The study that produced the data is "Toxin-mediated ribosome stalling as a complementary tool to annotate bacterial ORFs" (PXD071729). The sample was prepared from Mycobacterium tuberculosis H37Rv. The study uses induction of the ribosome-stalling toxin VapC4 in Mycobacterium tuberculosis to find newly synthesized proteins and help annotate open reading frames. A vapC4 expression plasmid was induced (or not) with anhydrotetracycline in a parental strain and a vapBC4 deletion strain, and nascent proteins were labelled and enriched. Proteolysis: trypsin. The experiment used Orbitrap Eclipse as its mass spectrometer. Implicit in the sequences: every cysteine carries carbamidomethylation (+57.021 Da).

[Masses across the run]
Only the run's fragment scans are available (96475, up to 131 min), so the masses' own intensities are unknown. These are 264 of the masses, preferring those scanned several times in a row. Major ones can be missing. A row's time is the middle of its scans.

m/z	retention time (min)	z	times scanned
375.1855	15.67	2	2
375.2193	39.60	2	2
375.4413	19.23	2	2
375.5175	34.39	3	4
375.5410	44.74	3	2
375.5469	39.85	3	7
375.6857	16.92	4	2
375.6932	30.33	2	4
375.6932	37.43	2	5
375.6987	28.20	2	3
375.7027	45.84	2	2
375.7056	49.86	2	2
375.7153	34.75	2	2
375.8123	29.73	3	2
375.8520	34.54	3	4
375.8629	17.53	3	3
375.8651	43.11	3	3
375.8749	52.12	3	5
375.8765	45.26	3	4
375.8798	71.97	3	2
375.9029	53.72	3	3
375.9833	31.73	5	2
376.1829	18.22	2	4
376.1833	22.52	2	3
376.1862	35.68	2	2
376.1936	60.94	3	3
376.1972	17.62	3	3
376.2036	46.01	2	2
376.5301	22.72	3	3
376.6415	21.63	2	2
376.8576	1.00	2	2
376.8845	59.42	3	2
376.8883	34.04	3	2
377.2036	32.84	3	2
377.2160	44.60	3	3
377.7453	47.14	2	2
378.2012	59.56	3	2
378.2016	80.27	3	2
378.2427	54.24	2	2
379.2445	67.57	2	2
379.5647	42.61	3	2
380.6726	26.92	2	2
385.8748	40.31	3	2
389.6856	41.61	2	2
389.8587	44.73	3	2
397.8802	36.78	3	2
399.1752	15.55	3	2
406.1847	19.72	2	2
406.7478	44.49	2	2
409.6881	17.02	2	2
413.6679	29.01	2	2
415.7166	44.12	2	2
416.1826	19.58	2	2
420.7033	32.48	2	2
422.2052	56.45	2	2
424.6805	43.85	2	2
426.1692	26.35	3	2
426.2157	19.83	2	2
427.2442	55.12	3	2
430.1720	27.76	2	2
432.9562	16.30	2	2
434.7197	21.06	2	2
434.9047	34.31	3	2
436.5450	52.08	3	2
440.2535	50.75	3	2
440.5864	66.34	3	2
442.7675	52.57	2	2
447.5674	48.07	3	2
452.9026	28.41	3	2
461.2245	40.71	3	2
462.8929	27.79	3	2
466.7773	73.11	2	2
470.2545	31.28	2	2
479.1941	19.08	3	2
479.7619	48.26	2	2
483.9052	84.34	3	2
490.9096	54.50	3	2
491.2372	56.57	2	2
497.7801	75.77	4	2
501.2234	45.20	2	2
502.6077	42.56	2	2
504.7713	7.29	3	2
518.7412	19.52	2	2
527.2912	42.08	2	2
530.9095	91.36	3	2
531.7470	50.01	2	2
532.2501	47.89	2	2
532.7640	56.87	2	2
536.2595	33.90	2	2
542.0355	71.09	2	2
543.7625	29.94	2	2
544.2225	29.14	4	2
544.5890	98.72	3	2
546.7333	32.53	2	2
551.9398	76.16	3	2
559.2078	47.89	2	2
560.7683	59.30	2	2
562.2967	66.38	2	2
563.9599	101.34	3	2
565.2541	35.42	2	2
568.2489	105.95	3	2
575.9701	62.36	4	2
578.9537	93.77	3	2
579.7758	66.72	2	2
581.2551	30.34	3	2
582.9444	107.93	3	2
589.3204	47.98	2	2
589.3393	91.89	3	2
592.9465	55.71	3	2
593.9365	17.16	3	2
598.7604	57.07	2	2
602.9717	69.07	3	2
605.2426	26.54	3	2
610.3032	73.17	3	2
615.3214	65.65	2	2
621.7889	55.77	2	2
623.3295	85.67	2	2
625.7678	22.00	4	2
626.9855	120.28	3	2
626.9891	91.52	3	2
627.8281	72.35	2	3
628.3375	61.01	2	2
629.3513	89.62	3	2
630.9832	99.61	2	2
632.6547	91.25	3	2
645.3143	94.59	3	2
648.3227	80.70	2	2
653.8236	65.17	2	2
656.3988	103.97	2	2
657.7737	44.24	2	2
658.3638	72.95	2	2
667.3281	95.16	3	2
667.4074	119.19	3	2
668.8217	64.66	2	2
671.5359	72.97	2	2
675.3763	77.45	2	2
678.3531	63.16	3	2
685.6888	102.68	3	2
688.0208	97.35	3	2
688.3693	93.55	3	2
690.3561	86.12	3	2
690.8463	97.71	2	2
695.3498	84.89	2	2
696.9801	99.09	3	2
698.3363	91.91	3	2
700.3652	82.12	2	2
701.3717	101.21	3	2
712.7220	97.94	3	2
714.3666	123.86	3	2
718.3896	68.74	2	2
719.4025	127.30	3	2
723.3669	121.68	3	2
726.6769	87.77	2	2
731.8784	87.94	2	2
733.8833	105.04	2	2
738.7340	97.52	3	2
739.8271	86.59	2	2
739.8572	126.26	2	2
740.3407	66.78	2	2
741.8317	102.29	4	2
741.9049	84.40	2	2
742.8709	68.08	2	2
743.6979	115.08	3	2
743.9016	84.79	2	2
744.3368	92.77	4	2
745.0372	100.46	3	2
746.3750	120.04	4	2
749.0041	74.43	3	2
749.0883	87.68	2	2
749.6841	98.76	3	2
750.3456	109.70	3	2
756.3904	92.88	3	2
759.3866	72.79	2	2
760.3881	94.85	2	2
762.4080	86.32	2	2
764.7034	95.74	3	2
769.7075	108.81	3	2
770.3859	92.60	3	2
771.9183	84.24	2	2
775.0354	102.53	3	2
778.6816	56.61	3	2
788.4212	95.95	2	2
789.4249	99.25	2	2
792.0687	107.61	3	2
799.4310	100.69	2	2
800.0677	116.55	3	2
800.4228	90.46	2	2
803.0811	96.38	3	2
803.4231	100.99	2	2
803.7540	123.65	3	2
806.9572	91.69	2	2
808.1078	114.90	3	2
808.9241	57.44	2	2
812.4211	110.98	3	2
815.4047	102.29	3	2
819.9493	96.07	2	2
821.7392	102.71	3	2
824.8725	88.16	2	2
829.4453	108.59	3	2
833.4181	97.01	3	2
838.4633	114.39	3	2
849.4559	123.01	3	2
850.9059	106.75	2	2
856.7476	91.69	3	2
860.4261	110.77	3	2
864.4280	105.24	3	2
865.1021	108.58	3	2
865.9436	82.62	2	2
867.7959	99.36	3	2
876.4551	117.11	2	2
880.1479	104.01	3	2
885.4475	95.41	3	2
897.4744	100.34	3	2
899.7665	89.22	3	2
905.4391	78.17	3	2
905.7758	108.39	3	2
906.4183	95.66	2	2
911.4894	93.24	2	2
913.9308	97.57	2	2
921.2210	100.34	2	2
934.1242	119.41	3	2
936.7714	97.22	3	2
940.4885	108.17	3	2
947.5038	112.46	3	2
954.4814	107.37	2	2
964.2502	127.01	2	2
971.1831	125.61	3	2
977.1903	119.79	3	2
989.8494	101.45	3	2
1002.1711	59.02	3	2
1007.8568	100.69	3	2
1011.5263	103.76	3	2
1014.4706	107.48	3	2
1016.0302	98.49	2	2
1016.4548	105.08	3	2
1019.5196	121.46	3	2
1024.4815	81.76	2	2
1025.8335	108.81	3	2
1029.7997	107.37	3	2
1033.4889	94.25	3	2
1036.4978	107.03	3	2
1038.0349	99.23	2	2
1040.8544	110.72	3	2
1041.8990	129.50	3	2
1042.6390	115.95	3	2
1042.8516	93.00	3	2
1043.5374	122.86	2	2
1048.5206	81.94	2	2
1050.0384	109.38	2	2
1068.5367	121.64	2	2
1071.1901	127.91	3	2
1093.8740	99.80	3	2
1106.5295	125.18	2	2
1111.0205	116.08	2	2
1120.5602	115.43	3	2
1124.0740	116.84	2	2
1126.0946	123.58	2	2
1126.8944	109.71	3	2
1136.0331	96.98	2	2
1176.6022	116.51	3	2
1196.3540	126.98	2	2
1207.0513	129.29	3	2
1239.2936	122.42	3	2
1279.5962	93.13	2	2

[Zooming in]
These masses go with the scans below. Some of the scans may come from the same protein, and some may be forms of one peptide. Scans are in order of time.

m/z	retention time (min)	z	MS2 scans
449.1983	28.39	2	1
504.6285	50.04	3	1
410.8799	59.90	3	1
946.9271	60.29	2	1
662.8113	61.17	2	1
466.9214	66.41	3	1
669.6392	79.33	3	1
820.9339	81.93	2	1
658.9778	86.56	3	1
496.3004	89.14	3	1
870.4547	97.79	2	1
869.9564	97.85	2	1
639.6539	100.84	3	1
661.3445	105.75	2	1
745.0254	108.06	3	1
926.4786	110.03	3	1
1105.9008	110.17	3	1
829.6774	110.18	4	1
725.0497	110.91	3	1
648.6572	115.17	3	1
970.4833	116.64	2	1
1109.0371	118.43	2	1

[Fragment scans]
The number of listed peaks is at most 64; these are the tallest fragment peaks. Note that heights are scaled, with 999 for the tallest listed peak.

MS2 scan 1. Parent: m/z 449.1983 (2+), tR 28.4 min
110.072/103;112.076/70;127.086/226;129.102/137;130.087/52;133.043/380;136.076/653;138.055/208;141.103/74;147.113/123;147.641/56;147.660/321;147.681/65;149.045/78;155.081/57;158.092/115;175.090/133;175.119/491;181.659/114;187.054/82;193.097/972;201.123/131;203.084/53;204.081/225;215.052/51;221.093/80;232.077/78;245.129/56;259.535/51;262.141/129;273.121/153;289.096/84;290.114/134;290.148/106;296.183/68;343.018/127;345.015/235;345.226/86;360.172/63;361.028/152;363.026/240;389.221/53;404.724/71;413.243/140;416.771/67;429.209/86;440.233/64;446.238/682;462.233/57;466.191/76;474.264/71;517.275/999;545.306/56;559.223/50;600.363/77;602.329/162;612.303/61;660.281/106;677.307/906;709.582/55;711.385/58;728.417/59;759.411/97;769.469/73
Peaks accounted for: 133.043 = immonium C(cam), 136.076 = immonium Y, 158.092 = y1-NH3, 175.119 = y1, 193.097 = a2, 203.084 = b2-H2O, 204.081 = int CA-CO, 221.093 = b2, 232.077 = int CA, 273.121 = y2-NH3, 289.096 = int CAG, 290.148 = y2, 429.209 = y4-NH3, 446.238 = y4, 517.275 = y5, 660.281 = y6-NH3, 677.307 = y6
Possible sequences:
- GYCAGVDR, probability 99%
From: 4-hydroxy-3-methylbut-2-enyl diphosphate reductase 2 (ispH2, P9WKG1)

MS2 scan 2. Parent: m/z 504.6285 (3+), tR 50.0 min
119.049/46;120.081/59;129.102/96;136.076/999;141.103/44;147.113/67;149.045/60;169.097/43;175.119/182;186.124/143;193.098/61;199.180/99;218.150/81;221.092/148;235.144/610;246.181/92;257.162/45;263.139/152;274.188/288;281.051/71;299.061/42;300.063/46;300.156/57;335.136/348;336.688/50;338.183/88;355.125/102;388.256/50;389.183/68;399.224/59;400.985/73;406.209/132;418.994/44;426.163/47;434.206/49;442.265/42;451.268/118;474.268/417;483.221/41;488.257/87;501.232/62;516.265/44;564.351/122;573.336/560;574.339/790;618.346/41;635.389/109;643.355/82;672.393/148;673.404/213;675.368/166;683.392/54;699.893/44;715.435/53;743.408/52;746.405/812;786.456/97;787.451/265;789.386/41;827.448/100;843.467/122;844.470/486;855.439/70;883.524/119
Peaks accounted for: 129.102 = y1-H2O, 147.113 = y1, 199.180 = a2, 218.150 = y2, 388.256 = y4, 399.224 = b8 2+, 442.265 = y9 2+, 643.355 = y13 2+, 683.392 = b14 2+, 699.893 = y14 2+, 715.435 = y7, 883.524 = y9
Possible sequences:
- ILGHAHPAVVEAVAK, probability 80%
From: Glutamate-1-semialdehyde 2,1-aminomutase (hemL, P9WMN9), if the peptide is right

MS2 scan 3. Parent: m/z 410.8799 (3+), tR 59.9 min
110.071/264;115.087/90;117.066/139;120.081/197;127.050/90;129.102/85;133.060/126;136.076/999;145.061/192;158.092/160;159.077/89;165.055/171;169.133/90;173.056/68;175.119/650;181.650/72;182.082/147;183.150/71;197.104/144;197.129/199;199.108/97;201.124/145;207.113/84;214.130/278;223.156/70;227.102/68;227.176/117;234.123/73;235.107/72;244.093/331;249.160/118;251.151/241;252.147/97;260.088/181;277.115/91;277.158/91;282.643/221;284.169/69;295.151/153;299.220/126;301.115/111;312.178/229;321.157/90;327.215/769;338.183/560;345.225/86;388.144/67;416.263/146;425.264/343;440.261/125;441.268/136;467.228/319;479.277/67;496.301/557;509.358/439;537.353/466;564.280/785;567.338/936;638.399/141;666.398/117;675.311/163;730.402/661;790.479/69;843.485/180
Peaks accounted for: 110.071 = immonium H, 117.066 = a2, 127.050 = b2-H2O, 136.076 = immonium Y, 145.061 = b2, 158.092 = y1-NH3, 173.056 = int GD, 175.119 = y1, 207.113 = int YA-CO, 223.156 = int LH-CO, 235.107 = int YA, 244.093 = int DQ, 249.160 = int LY-CO, 251.151 = int LH, 260.088 = b3, 277.158 = int LY, 284.169 = y5 2+, 295.151 = y2-NH3, 301.115 = int GDQ, 312.178 = y2, 388.144 = b4, 425.264 = y3, 479.277 = y4-NH3, 496.301 = y4, 567.338 = y5, 730.402 = y6, 843.485 = y7
Possible sequences:
- SGDQLYAALHR, probability 99%
From: Type-5 uracil-DNA glycosylase (udgB, P9WM53)
Likely also present: GRLPLEPEYR, charge 3, m/z 410.56; its peaks: 214.130 = b2, 327.215 = b3, 338.183 = y2, 467.228 = y3, 537.353 = b5, 564.280 = y4, 666.398 = b6

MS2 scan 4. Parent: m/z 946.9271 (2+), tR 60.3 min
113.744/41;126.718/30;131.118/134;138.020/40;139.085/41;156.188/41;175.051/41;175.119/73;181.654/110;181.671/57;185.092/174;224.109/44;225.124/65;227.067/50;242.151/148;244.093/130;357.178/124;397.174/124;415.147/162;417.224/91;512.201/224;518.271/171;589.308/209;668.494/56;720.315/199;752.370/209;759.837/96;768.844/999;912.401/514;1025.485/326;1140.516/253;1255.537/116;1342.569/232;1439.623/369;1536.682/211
Peaks accounted for: 175.119 = y1, 185.092 = int PS, 225.124 = b2-NH3, 242.151 = b2, 244.093 = int QD, 357.178 = b3, 397.174 = int DPPS, 415.147 = int PSDD, 417.224 = y3, 512.201 = int PPSDD, 518.271 = y4, 589.308 = y5, 720.315 = y12 2+, 752.370 = y6, 759.837 = y13-H2O 2+, 768.844 = y13 2+, 912.401 = y7, 1025.485 = y8, 1140.516 = y9, 1255.537 = y10, 1342.569 = y11, 1439.623 = y12, 1536.682 = y13
Possible sequences:
- LQDPPSDDICYATQNR, probability 99%
From: 4-hydroxy-3-methylbut-2-enyl diphosphate reductase 2 (ispH2, P9WKG1)

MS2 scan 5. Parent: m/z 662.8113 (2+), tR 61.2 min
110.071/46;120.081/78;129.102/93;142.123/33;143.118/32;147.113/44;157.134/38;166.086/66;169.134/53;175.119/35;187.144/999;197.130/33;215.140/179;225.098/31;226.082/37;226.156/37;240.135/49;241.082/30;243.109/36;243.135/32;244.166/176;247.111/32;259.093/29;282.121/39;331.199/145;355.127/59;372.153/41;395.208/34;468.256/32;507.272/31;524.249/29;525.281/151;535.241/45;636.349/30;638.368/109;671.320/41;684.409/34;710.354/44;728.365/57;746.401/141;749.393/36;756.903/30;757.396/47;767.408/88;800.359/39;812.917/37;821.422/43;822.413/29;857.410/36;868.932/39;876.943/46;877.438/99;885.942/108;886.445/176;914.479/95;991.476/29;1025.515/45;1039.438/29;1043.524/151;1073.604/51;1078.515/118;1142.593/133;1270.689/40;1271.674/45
Peaks accounted for: 120.081 = immonium F, 175.119 = y1, 247.111 = b2, 507.272 = y5, 746.401 = y8, 877.438 = y9, 991.476 = y11, 1078.515 = y12
Possible sequences:
- VM(ox)SGGMPAAAFGGR, probability 90%
From: Glutamate-1-semialdehyde 2,1-aminomutase (hemL, P9WMN9)
Likely also present: TLEENQKVEFEIGHSPK, charge 3, m/z 662.34; its peaks: 147.113 = y1, 215.140 = b2, 244.166 = y2, 331.199 = y3, 468.256 = y4, 525.281 = y5, 638.368 = y6, 767.408 = y7, 914.479 = y8, 1043.524 = y9, 1142.593 = y10, 1270.689 = y11

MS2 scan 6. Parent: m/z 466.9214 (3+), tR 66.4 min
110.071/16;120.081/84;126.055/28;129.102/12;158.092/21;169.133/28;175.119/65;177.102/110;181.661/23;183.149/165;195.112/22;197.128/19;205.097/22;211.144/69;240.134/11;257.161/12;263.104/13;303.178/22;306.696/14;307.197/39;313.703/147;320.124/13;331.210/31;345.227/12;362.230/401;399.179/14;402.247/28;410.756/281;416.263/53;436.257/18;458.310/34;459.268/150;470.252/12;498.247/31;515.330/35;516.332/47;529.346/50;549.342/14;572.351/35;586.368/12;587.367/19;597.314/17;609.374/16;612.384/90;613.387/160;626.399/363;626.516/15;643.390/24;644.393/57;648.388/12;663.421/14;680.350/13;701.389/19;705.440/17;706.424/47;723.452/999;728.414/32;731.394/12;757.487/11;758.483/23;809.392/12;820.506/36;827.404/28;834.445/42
Peaks accounted for: 110.071 = immonium H, 120.081 = immonium F, 158.092 = y1-NH3, 175.119 = y1, 177.102 = a2, 205.097 = b2, 257.161 = y2-NH3, 331.210 = y3, 399.179 = b4, 402.247 = y4, 459.268 = y5, 470.252 = a5, 498.247 = b5, 572.351 = y6, 597.314 = b6, 680.350 = b7-H2O, 701.389 = y7, 809.392 = b8-H2O, 827.404 = b8
Possible sequences:
- FGHGVVTELGAGVR, probability 99%
From: Type-5 uracil-DNA glycosylase (udgB, P9WM53)
Likely also present: LPPPAAVLR, charge 2, m/z 467.30; its peaks: 211.144 = b2, 458.310 = y4, 529.346 = y5, 626.399 = y6, 723.452 = y7, 820.506 = y8

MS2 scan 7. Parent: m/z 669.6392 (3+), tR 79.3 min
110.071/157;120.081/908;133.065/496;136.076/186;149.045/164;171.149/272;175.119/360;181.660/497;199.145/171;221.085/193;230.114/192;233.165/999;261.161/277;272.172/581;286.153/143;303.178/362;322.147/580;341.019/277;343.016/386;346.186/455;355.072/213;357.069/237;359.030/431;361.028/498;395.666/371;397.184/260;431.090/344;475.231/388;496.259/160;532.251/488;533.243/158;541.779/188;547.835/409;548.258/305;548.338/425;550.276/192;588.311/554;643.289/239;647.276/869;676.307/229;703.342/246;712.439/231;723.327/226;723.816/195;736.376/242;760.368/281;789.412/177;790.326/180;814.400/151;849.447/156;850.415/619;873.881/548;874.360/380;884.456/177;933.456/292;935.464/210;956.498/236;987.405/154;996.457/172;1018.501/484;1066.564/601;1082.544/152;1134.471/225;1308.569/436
Peaks accounted for: 110.071 = immonium H, 120.081 = immonium F, 175.119 = y1, 233.165 = a2, 261.161 = b2, 346.186 = y3, 532.251 = y5, 647.276 = y6, 760.368 = y7, 873.881 = y15 2+, 1134.471 = b9, 1308.569 = y11
Possible sequences:
- FITEAHGCW(diox)LIDADGNR, probability 85%
From: Glutamate-1-semialdehyde 2,1-aminomutase (hemL, P9WMN9)

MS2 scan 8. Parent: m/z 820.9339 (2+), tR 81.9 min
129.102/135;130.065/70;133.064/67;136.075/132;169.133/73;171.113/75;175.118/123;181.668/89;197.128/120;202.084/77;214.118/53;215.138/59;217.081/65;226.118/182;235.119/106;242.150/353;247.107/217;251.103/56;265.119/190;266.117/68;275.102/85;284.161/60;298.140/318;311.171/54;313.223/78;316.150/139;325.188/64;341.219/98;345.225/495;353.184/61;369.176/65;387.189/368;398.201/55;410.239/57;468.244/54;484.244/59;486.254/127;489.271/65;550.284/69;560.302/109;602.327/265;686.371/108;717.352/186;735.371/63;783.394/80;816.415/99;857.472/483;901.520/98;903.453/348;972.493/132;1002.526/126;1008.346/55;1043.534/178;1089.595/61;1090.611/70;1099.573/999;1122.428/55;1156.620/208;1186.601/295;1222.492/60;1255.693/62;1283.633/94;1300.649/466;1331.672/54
Peaks accounted for: 169.133 = int PV-CO, 171.113 = int GL, 175.118 = y1, 197.128 = int PV, 202.084 = int NS, 214.118 = int VN, 242.150 = b3, 284.161 = int SPV, 313.223 = a4, 341.219 = b4, 345.225 = y3, 398.201 = int VNSP, 550.284 = y11 2+, 602.327 = y6, 717.352 = y7, 816.415 = y8, 903.453 = y9, 1002.526 = y10, 1099.573 = y11, 1186.601 = y12, 1283.633 = y13-NH3, 1300.649 = y13
Possible sequences:
- AGLVNSPVSVDAADGLR, probability 99%
From: Type-5 uracil-DNA glycosylase (udgB, P9WM53)
Likely also present: DTVAVIADPSIADQVK, charge 2, m/z 821.44; its peaks: 217.081 = b2, 316.150 = b3, 387.189 = b4, 486.254 = b5, 560.302 = y5, 857.472 = y8, 972.493 = y9, 1043.534 = y10, 1156.620 = y11, 1255.693 = y12

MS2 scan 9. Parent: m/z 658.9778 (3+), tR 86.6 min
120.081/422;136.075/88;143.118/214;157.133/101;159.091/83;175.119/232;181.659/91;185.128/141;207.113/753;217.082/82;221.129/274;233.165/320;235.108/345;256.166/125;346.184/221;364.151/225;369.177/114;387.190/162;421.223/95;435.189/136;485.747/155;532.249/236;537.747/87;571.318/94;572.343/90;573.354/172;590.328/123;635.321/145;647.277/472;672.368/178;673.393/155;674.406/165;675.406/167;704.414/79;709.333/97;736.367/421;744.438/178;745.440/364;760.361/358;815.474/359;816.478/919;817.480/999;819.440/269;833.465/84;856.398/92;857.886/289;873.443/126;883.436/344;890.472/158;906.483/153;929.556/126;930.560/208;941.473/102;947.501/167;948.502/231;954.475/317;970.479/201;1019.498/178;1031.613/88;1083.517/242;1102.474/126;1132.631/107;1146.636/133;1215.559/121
Relative to scan 7, this peptide measures about 31.98 Da lighter. The peaks in common include scan 7's y1, y3, y5, y6 and y7. Shifted by that mass, divided by the ion's charge: scan 7's b9 to 1102.474, y15 2+ to 857.886.
Peaks accounted for: 120.081 = immonium F, 159.091 = immonium W, 175.119 = y1, 233.165 = a2, 346.184 = y3, 532.249 = y5, 647.277 = y6, 760.361 = y7, 857.886 = y15 2+, 873.443 = y8, 1102.474 = b9, 1215.559 = b10
Possible sequences:
- FITEAHGCWLIDADGNR, probability 90%
From: Glutamate-1-semialdehyde 2,1-aminomutase (hemL, P9WMN9)
Likely also present: SFEAFTDVVM(ox)R, charge 2, m/z 659.31; its peaks: 235.108 = b2, 364.151 = b3, 421.223 = y3, 435.189 = b4, 635.321 = y5, 736.367 = y6, 883.436 = y7, 954.475 = y8, 1083.517 = y9

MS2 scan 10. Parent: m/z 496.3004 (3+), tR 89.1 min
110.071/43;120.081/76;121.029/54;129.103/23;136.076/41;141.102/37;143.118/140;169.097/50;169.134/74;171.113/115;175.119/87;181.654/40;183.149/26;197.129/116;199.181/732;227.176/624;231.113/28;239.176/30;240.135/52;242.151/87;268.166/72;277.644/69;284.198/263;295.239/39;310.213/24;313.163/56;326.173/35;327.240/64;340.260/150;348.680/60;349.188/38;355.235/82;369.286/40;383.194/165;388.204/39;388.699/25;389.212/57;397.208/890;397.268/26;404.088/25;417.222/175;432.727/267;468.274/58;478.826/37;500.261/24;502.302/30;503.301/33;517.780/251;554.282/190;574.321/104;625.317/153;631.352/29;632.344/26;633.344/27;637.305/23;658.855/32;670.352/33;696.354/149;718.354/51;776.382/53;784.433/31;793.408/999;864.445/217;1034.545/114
Peaks accounted for: 110.071 = immonium H, 141.102 = int AP-CO, 143.118 = int LG-CO, 169.097 = int AP, 171.113 = int LG, 175.119 = y1, 199.181 = a2, 227.176 = b2, 240.135 = int APA, 242.151 = int GLA, 277.644 = y5 2+, 284.198 = int ILG, 313.163 = y6 2+, 340.260 = b3, 348.680 = y7 2+, 355.235 = int LGLA, 388.699 = y8-NH3 2+, 397.208 = y8 2+, 417.222 = y4, 432.727 = y9 2+, 517.780 = y11 2+, 554.282 = y5, 574.321 = y12 2+, 625.317 = y6, 696.354 = y7, 776.382 = y8-NH3, 793.408 = y8, 864.445 = y9, 1034.545 = y11
Possible sequences:
- LLILGLAPAAHGANR, probability 99%
From: Type-5 uracil-DNA glycosylase (udgB, P9WM53)

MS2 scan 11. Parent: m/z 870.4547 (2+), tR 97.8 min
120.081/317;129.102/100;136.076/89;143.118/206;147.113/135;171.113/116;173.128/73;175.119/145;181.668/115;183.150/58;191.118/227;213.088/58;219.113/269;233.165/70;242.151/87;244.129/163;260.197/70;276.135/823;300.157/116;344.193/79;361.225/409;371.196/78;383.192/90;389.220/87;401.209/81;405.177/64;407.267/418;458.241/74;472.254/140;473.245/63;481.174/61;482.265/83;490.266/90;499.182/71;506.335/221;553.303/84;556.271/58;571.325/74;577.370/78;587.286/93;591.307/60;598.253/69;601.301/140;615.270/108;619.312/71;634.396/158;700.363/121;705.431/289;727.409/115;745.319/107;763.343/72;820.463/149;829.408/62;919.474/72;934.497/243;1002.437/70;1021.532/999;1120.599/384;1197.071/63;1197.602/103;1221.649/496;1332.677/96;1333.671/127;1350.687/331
Peaks accounted for: 120.081 = immonium F, 129.102 = y1-H2O, 143.118 = int GL-CO, 147.113 = y1, 171.113 = int GL, 191.118 = a2, 219.113 = b2, 242.151 = int AGL, 260.197 = y2, 276.135 = b3, 300.157 = int GLE, 361.225 = a4, 389.220 = b4, 407.267 = y3, 506.335 = y4, 577.370 = y5, 601.301 = b6-H2O, 619.312 = b6, 634.396 = y6, 700.363 = b7-H2O, 705.431 = y7, 820.463 = y8, 934.497 = y9, 1021.532 = y10, 1120.599 = y11, 1221.649 = y12, 1332.677 = y13-H2O, 1333.671 = y13-NH3, 1350.687 = y13
Possible sequences:
- FAGLETVSNDAGAVFIK as its M+1 isotope, probability 99%
From: Possible oxidoreductase (Rv0245, O53667)

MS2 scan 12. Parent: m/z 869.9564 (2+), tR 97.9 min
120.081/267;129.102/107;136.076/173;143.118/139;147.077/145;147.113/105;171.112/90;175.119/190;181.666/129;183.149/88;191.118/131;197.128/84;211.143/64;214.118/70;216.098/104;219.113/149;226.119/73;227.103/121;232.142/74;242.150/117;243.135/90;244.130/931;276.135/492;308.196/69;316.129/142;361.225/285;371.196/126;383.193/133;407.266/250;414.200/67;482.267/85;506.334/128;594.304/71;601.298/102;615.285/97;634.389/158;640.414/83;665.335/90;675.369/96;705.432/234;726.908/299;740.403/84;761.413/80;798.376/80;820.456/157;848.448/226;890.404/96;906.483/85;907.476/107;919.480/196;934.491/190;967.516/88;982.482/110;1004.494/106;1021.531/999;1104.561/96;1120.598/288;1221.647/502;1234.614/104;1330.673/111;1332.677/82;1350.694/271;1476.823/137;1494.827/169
Peaks accounted for: 120.081 = immonium F, 129.102 = y1-H2O, 143.118 = int GL-CO, 147.113 = y1, 171.112 = int GL, 191.118 = a2, 219.113 = b2, 242.150 = int AGL, 243.135 = int LE, 276.135 = b3, 371.196 = int AGLE, 407.266 = y3, 506.334 = y4, 601.298 = b6-H2O, 634.389 = y6, 705.432 = y7, 820.456 = y8, 934.491 = y9, 1021.531 = y10, 1120.598 = y11, 1221.647 = y12, 1332.677 = y13-H2O, 1350.694 = y13
Possible sequences:
- FAGLETVSNDAGAVFIK, probability 99%
From: Possible oxidoreductase (Rv0245, O53667)

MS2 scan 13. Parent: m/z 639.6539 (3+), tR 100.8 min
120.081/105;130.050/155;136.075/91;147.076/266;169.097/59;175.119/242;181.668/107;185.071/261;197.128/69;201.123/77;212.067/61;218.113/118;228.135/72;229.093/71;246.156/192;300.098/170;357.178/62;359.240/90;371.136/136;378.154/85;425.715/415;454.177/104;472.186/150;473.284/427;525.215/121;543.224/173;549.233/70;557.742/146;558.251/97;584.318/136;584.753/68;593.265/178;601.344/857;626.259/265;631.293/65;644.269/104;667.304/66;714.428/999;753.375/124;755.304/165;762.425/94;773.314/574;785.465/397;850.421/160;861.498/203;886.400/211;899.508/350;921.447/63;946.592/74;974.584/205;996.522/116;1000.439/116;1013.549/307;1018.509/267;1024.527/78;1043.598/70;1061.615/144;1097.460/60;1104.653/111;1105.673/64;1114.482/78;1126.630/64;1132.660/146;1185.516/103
Peaks accounted for: -
Possible sequences: none found

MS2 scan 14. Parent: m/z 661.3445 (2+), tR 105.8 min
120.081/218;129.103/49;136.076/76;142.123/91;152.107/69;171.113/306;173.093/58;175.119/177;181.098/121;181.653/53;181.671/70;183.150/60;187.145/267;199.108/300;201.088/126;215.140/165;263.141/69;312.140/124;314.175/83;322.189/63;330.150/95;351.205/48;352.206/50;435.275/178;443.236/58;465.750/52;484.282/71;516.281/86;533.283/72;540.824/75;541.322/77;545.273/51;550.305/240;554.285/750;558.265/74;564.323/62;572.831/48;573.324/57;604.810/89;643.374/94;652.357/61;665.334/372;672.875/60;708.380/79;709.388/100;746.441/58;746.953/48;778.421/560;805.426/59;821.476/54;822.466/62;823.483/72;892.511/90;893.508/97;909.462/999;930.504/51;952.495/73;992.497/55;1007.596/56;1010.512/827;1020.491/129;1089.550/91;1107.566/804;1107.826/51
Peaks accounted for: 120.081 = immonium F, 171.113 = int TP-CO, 175.119 = y1, 181.098 = int TP-H2O, 187.145 = a2, 199.108 = int TP, 215.140 = b2, 312.140 = int PTM-H2O, 322.189 = y2, 330.150 = int PTM, 435.275 = y3, 443.236 = int PTML, 533.283 = y4-NH3, 545.273 = y9-H2O 2+, 550.305 = y4, 554.285 = y9 2+, 558.265 = int PTMLD, 604.810 = y10 2+, 652.357 = parent-H2O 2+, 665.334 = y5, 778.421 = y6, 909.462 = y7, 992.497 = y8-H2O, 1010.512 = y8, 1089.550 = y9-H2O, 1107.566 = y9
Possible sequences:
- LTPTMLDDIFR, probability 99%
From: Type-5 uracil-DNA glycosylase (udgB, P9WM53)

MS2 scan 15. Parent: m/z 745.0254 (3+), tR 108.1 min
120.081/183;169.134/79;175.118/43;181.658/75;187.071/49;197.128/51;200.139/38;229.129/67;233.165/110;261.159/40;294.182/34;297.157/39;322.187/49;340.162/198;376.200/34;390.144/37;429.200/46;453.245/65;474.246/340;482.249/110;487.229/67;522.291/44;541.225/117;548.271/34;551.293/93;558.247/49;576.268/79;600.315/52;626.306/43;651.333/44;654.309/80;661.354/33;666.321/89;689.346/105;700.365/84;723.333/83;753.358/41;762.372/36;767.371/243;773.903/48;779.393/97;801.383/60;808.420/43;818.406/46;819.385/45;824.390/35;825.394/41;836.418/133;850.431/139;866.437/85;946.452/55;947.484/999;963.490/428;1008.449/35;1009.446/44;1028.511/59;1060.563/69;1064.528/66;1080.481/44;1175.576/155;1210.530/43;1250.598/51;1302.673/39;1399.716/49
Peaks accounted for: 120.081 = immonium F, 175.118 = y1, 229.129 = y2-NH3, 390.144 = b4, 482.249 = y9 2+, 551.293 = y5, 666.321 = y6, 767.371 = y7, 866.437 = y8, 963.490 = y9, 1064.528 = y10, 1175.576 = y11-H2O, 1250.598 = y12
Possible sequences:
- AGNM(ox)LSVFFGETPVTDFASAR, probability 90%
From: Glutamate-1-semialdehyde 2,1-aminomutase (hemL, P9WMN9)
Likely also present: FIGEEIFPGGQLPAQEDIFK, charge 3, m/z 745.72; its peaks: 261.159 = b2, 294.182 = y2, 522.291 = y4, 576.268 = b5, 651.333 = y5, 689.346 = b6, 779.393 = y6, 836.418 = b7, 850.431 = y7, 947.484 = y8, 1060.563 = y9, 1302.673 = y12, 1399.716 = y13

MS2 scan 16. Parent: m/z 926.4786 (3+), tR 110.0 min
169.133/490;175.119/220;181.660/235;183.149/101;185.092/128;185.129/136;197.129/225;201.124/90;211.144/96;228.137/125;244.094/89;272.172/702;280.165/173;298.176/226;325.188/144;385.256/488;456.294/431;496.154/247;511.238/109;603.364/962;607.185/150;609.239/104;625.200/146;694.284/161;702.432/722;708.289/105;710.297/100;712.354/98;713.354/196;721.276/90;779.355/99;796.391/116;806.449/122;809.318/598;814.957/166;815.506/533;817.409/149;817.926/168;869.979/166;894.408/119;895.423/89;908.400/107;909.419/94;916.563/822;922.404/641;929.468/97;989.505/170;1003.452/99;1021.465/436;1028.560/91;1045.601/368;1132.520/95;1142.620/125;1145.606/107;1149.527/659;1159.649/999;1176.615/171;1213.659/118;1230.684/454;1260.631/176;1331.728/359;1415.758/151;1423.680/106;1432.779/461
Peaks accounted for: 169.133 = int PV-CO, 175.119 = y1, 183.149 = int LP-CO, 185.129 = b2, 197.129 = int PV, 201.124 = int VT, 211.144 = int LP, 228.137 = int VQ, 244.094 = int NE, 272.172 = y2, 280.165 = int PVT-H2O, 298.176 = int PVT, 325.188 = int VQP, 385.256 = y3, 456.294 = y4, 496.154 = int CGYD, 603.364 = y5, 694.284 = b6, 702.432 = y6, 806.449 = y15-NH3 2+, 809.318 = b7, 814.957 = y15 2+, 815.506 = y7, 869.979 = y16-H2O 2+, 894.408 = a8, 916.563 = y8, 922.404 = b8, 1003.452 = b9-H2O, 1021.465 = b9, 1045.601 = y9, 1142.620 = y10-NH3, 1149.527 = b10, 1159.649 = y10, 1213.659 = y11-NH3, 1230.684 = y11, 1331.728 = y12, 1415.758 = y13-NH3, 1432.779 = y13
Possible sequences:
- LAECGYDIVQPVTTANETLVFALPR, probability 99%
From: 4-hydroxy-3-methylbut-2-enyl diphosphate reductase 2 (ispH2, P9WKG1)

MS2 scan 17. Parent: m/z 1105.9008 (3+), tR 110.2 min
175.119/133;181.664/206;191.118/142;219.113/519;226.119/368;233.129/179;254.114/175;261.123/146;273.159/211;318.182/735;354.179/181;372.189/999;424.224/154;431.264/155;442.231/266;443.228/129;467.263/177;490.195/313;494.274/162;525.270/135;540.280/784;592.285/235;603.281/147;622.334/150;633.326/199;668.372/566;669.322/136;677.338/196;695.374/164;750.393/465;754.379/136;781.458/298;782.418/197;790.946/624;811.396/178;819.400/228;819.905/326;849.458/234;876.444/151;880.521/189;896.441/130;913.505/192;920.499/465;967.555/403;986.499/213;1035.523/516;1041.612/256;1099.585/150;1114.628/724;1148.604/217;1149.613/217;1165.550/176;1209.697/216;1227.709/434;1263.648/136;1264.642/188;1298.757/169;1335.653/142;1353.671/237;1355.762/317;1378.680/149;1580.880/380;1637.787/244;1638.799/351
Peaks accounted for: 175.119 = y1, 424.224 = b5-H2O, 442.231 = b5, 490.195 = int PYND, 494.274 = y4, 525.270 = int PSSPGV, 603.281 = int PYNDI, 622.334 = y5, 695.374 = b8, 750.393 = y6, 819.400 = y14 2+, 819.905 = y14 2+ M+1, 849.458 = y7, 920.499 = y8, 1035.523 = y9, 1148.604 = y10, 1149.613 = y10 M+1, 1263.648 = y11, 1264.642 = y11 M+1, 1335.653 = b16-H2O, 1353.671 = b16, 1637.787 = y14, 1638.799 = y14 M+1
Possible sequences:
- GLPSSPGVTGAAAADTIVLPYNDIDAVQQTFAR, probability 90%
From: Glutamate-1-semialdehyde 2,1-aminomutase (hemL, P9WMN9)

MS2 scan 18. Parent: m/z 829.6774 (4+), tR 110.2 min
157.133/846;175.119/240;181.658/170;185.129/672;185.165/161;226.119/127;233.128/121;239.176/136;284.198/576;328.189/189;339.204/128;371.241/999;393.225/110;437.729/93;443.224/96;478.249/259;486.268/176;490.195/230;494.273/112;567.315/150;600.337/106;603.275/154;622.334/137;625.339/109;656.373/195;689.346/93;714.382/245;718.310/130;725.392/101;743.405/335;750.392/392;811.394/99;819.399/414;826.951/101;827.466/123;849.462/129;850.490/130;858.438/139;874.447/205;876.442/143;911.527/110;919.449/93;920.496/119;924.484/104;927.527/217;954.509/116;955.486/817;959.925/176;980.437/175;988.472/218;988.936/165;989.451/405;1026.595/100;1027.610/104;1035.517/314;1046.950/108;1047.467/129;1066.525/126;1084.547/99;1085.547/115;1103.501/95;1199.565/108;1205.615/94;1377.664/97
The same neutral mass as scan 17, in a different charge state and at about the same time. The peaks in common include that scan's y1, y4, y5, y6, y7, y8, y9 and y14 2+.
Peaks accounted for: 175.119 = y1, 393.225 = y3, 494.273 = y4, 622.334 = y5, 689.346 = y12 2+, 750.392 = y6, 819.399 = y14 2+, 849.462 = y7, 920.496 = y8, 924.484 = b11, 1035.517 = y9, 1377.664 = y12
Possible sequences:
- GLPSSPGVTGAAAADTIVLPYNDIDAVQQTFAR, probability 90%
From: Glutamate-1-semialdehyde 2,1-aminomutase (hemL, P9WMN9)

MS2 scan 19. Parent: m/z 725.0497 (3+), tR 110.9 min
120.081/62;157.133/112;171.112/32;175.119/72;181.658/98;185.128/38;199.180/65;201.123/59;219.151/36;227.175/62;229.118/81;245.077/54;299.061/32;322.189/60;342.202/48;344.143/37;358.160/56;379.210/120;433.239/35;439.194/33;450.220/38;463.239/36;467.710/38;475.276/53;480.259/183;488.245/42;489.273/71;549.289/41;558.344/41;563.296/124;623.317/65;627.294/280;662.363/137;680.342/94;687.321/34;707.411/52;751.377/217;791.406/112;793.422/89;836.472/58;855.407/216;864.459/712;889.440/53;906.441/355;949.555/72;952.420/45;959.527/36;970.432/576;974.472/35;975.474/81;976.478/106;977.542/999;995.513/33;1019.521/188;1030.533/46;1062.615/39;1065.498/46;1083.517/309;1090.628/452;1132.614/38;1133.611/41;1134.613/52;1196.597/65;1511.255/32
Peaks accounted for: 120.081 = immonium F, 157.133 = a2, 175.119 = y1, 185.128 = b2, 199.180 = int LL-CO, 201.123 = int LD-CO, 227.175 = int LL, 229.118 = int LD, 245.077 = int DE, 322.189 = y2, 342.202 = int ILD, 344.143 = int DEV, 358.160 = int LDE, 379.210 = y3, 439.194 = int TAEH, 463.239 = y4-NH3, 480.259 = y4, 489.273 = b10 2+, 563.296 = y5-CH4SO, 623.317 = b6, 627.294 = y5, 662.363 = y6-CH4SO, 680.342 = b7, 751.377 = b8, 791.406 = y7-CH4SO, 855.407 = y7, 864.459 = b9, 949.555 = a10, 952.420 = y8-H2O, 959.527 = b10-H2O, 970.432 = y8, 977.542 = b10, 1019.521 = y9-CH4SO, 1065.498 = y9-H2O, 1083.517 = y9, 1090.628 = b11, 1196.597 = y10
Possible sequences:
- AITAEHGALLILDEVM(ox)TGFR, probability 99%
From: Glutamate-1-semialdehyde 2,1-aminomutase (hemL, P9WMN9)

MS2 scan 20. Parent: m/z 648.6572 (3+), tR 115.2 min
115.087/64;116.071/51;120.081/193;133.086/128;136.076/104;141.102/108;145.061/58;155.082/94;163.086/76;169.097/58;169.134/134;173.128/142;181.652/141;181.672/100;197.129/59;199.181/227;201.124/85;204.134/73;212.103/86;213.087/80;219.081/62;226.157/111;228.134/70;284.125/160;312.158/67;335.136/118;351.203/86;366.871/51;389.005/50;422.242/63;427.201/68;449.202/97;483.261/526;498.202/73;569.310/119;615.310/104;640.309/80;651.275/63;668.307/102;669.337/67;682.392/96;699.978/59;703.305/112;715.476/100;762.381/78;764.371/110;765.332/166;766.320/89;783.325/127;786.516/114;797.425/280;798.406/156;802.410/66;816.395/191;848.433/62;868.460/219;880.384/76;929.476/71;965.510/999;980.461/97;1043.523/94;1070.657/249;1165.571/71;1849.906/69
Peaks accounted for: 120.081 = immonium F, 136.076 = immonium Y, 141.102 = int PA-CO, 145.061 = b2, 169.097 = int PA, 169.134 = int PV-CO, 197.129 = int PV, 204.134 = y2, 213.087 = int DP, 284.125 = int PAD, 312.158 = int DPV, 335.136 = b3, 351.203 = y3, 422.242 = y4, 449.202 = int YGID, 483.261 = y9 2+, 498.202 = b4, 569.310 = y5, 640.309 = a6, 668.307 = b6, 682.392 = y6, 765.332 = b7-H2O, 783.325 = b7, 797.425 = y7, 868.460 = y8, 880.384 = b8, 965.510 = y9
Possible sequences:
- SGW(kyn)YGIDPVPADLFAFGK, probability 90%
From: Glutamate-1-semialdehyde 2,1-aminomutase (hemL, P9WMN9)

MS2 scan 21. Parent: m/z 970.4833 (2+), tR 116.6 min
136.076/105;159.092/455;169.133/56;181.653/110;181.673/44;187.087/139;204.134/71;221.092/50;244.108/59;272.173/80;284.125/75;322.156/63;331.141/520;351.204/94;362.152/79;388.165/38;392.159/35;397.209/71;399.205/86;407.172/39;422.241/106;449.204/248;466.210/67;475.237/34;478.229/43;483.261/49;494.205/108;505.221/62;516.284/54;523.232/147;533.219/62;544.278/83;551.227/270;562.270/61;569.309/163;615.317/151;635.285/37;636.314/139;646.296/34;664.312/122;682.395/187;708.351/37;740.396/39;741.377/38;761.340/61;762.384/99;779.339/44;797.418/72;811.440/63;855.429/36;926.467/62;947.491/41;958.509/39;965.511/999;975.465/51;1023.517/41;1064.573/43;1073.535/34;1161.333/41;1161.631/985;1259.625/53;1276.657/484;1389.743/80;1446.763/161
Relative to scan 20, this peptide measures about 4.00 Da lighter. Shared peaks include that scan's y2, y3, y4, y5, y6, y7, y9 and y9 2+. Moved by the same mass: that scan's b3 to 331.141, b4 to 494.205, b6 to 664.312, b7 to 779.339.
Peaks accounted for: 136.076 = immonium Y, 159.092 = immonium W, 204.134 = y2, 221.092 = int YG, 244.108 = int GW, 284.125 = int PAD, 331.141 = b3, 351.204 = y3, 397.209 = int PADL, 407.172 = int GWY, 422.241 = y4, 449.204 = int YGID, 466.210 = a4, 483.261 = y9 2+, 494.205 = b4, 523.232 = a5, 533.219 = b5-H2O, 544.278 = int PADLF, 551.227 = b5, 569.309 = y5, 615.317 = int PADLFA, 636.314 = a6, 646.296 = b6-H2O, 664.312 = b6, 682.395 = y6, 779.339 = b7, 797.418 = y7, 947.491 = y9-H2O, 965.511 = y9, 975.465 = b9, 1064.573 = y10, 1161.631 = y11, 1259.625 = y12-NH3, 1276.657 = y12, 1389.743 = y13, 1446.763 = y14
Possible sequences:
- SGWYGIDPVPADLFAFGK, probability 99%
From: Glutamate-1-semialdehyde 2,1-aminomutase (hemL, P9WMN9)

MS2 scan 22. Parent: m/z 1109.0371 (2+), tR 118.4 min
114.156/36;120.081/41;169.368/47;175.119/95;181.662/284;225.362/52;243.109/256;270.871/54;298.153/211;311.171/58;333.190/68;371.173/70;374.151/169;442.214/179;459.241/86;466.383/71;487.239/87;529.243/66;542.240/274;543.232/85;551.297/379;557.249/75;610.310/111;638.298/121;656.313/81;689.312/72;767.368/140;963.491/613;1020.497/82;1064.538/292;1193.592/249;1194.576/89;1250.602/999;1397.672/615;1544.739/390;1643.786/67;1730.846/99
Against scan 15, this peptide measures about 15.99 Da lighter. Recurring here: that scan's y1, y5, y7, y9, y10 and y12. Shifted by that mass: that scan's b4 to 374.151.
Peaks accounted for: 120.081 = immonium F, 175.119 = y1, 243.109 = b3, 333.190 = y3, 374.151 = b4, 459.241 = a5, 487.239 = b5, 551.297 = y5, 656.313 = b7-NH3, 767.368 = y7, 963.491 = y9, 1064.538 = y10, 1193.592 = y11, 1250.602 = y12, 1397.672 = y13, 1544.739 = y14, 1643.786 = y15, 1730.846 = y16
Possible sequences:
- AGNMLSVFFGETPVTDFASAR, probability 99%
From: Glutamate-1-semialdehyde 2,1-aminomutase (hemL, P9WMN9)

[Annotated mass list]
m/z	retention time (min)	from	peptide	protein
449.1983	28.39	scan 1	GYCAGVDR	ispH2
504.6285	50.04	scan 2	ILGHAHPAVVEAVAK (uncertain)	hemL, if the peptide is right
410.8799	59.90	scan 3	SGDQLYAALHR	udgB
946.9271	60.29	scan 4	LQDPPSDDICYATQNR	ispH2
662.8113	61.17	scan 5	VM(ox)SGGMPAAAFGGR	hemL
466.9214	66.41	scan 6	FGHGVVTELGAGVR	udgB
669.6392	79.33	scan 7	FITEAHGCW(diox)LIDADGNR	hemL
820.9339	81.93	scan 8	AGLVNSPVSVDAADGLR	udgB
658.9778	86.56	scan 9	FITEAHGCWLIDADGNR	hemL
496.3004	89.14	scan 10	LLILGLAPAAHGANR	udgB
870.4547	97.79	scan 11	FAGLETVSNDAGAVFIK as its M+1 isotope	Possible oxidoreductase (O53667)
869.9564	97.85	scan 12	FAGLETVSNDAGAVFIK	Possible oxidoreductase (O53667)
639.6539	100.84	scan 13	unassigned	-
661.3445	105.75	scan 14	LTPTMLDDIFR	udgB
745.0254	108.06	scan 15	AGNM(ox)LSVFFGETPVTDFASAR	hemL
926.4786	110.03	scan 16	LAECGYDIVQPVTTANETLVFALPR	ispH2
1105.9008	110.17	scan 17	GLPSSPGVTGAAAADTIVLPYNDIDAVQQTFAR	hemL
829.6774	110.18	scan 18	GLPSSPGVTGAAAADTIVLPYNDIDAVQQTFAR	hemL
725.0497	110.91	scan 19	AITAEHGALLILDEVM(ox)TGFR	hemL
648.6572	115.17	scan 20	SGW(kyn)YGIDPVPADLFAFGK	hemL
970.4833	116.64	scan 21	SGWYGIDPVPADLFAFGK	hemL
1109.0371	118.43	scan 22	AGNMLSVFFGETPVTDFASAR	hemL

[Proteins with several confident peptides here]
- Scans 1, 4 and 16: 3 peptides of 4-hydroxy-3-methylbut-2-enyl diphosphate reductase 2 (ispH2, P9WKG1). These scans cover residues 35-42, 210-225 and 305-329 of its 335 residues.
- Scans 3, 6, 8, 10 and 14: 5 peptides of Type-5 uracil-DNA glycosylase (udgB, P9WM53). These scans cover residues 98-112, 122-149, 219-232 and 249-259 of its 268 residues.
- Scans 5, 7, 9, 15, 17, 18, 19, 20, 21 and 22: 6 peptides of Glutamate-1-semialdehyde 2,1-aminomutase (hemL, P9WMN9). These scans cover residues 49-65, 193-225, 257-276, 280-311 and 382-402 of its 462 residues. Scan 2 may belong here too.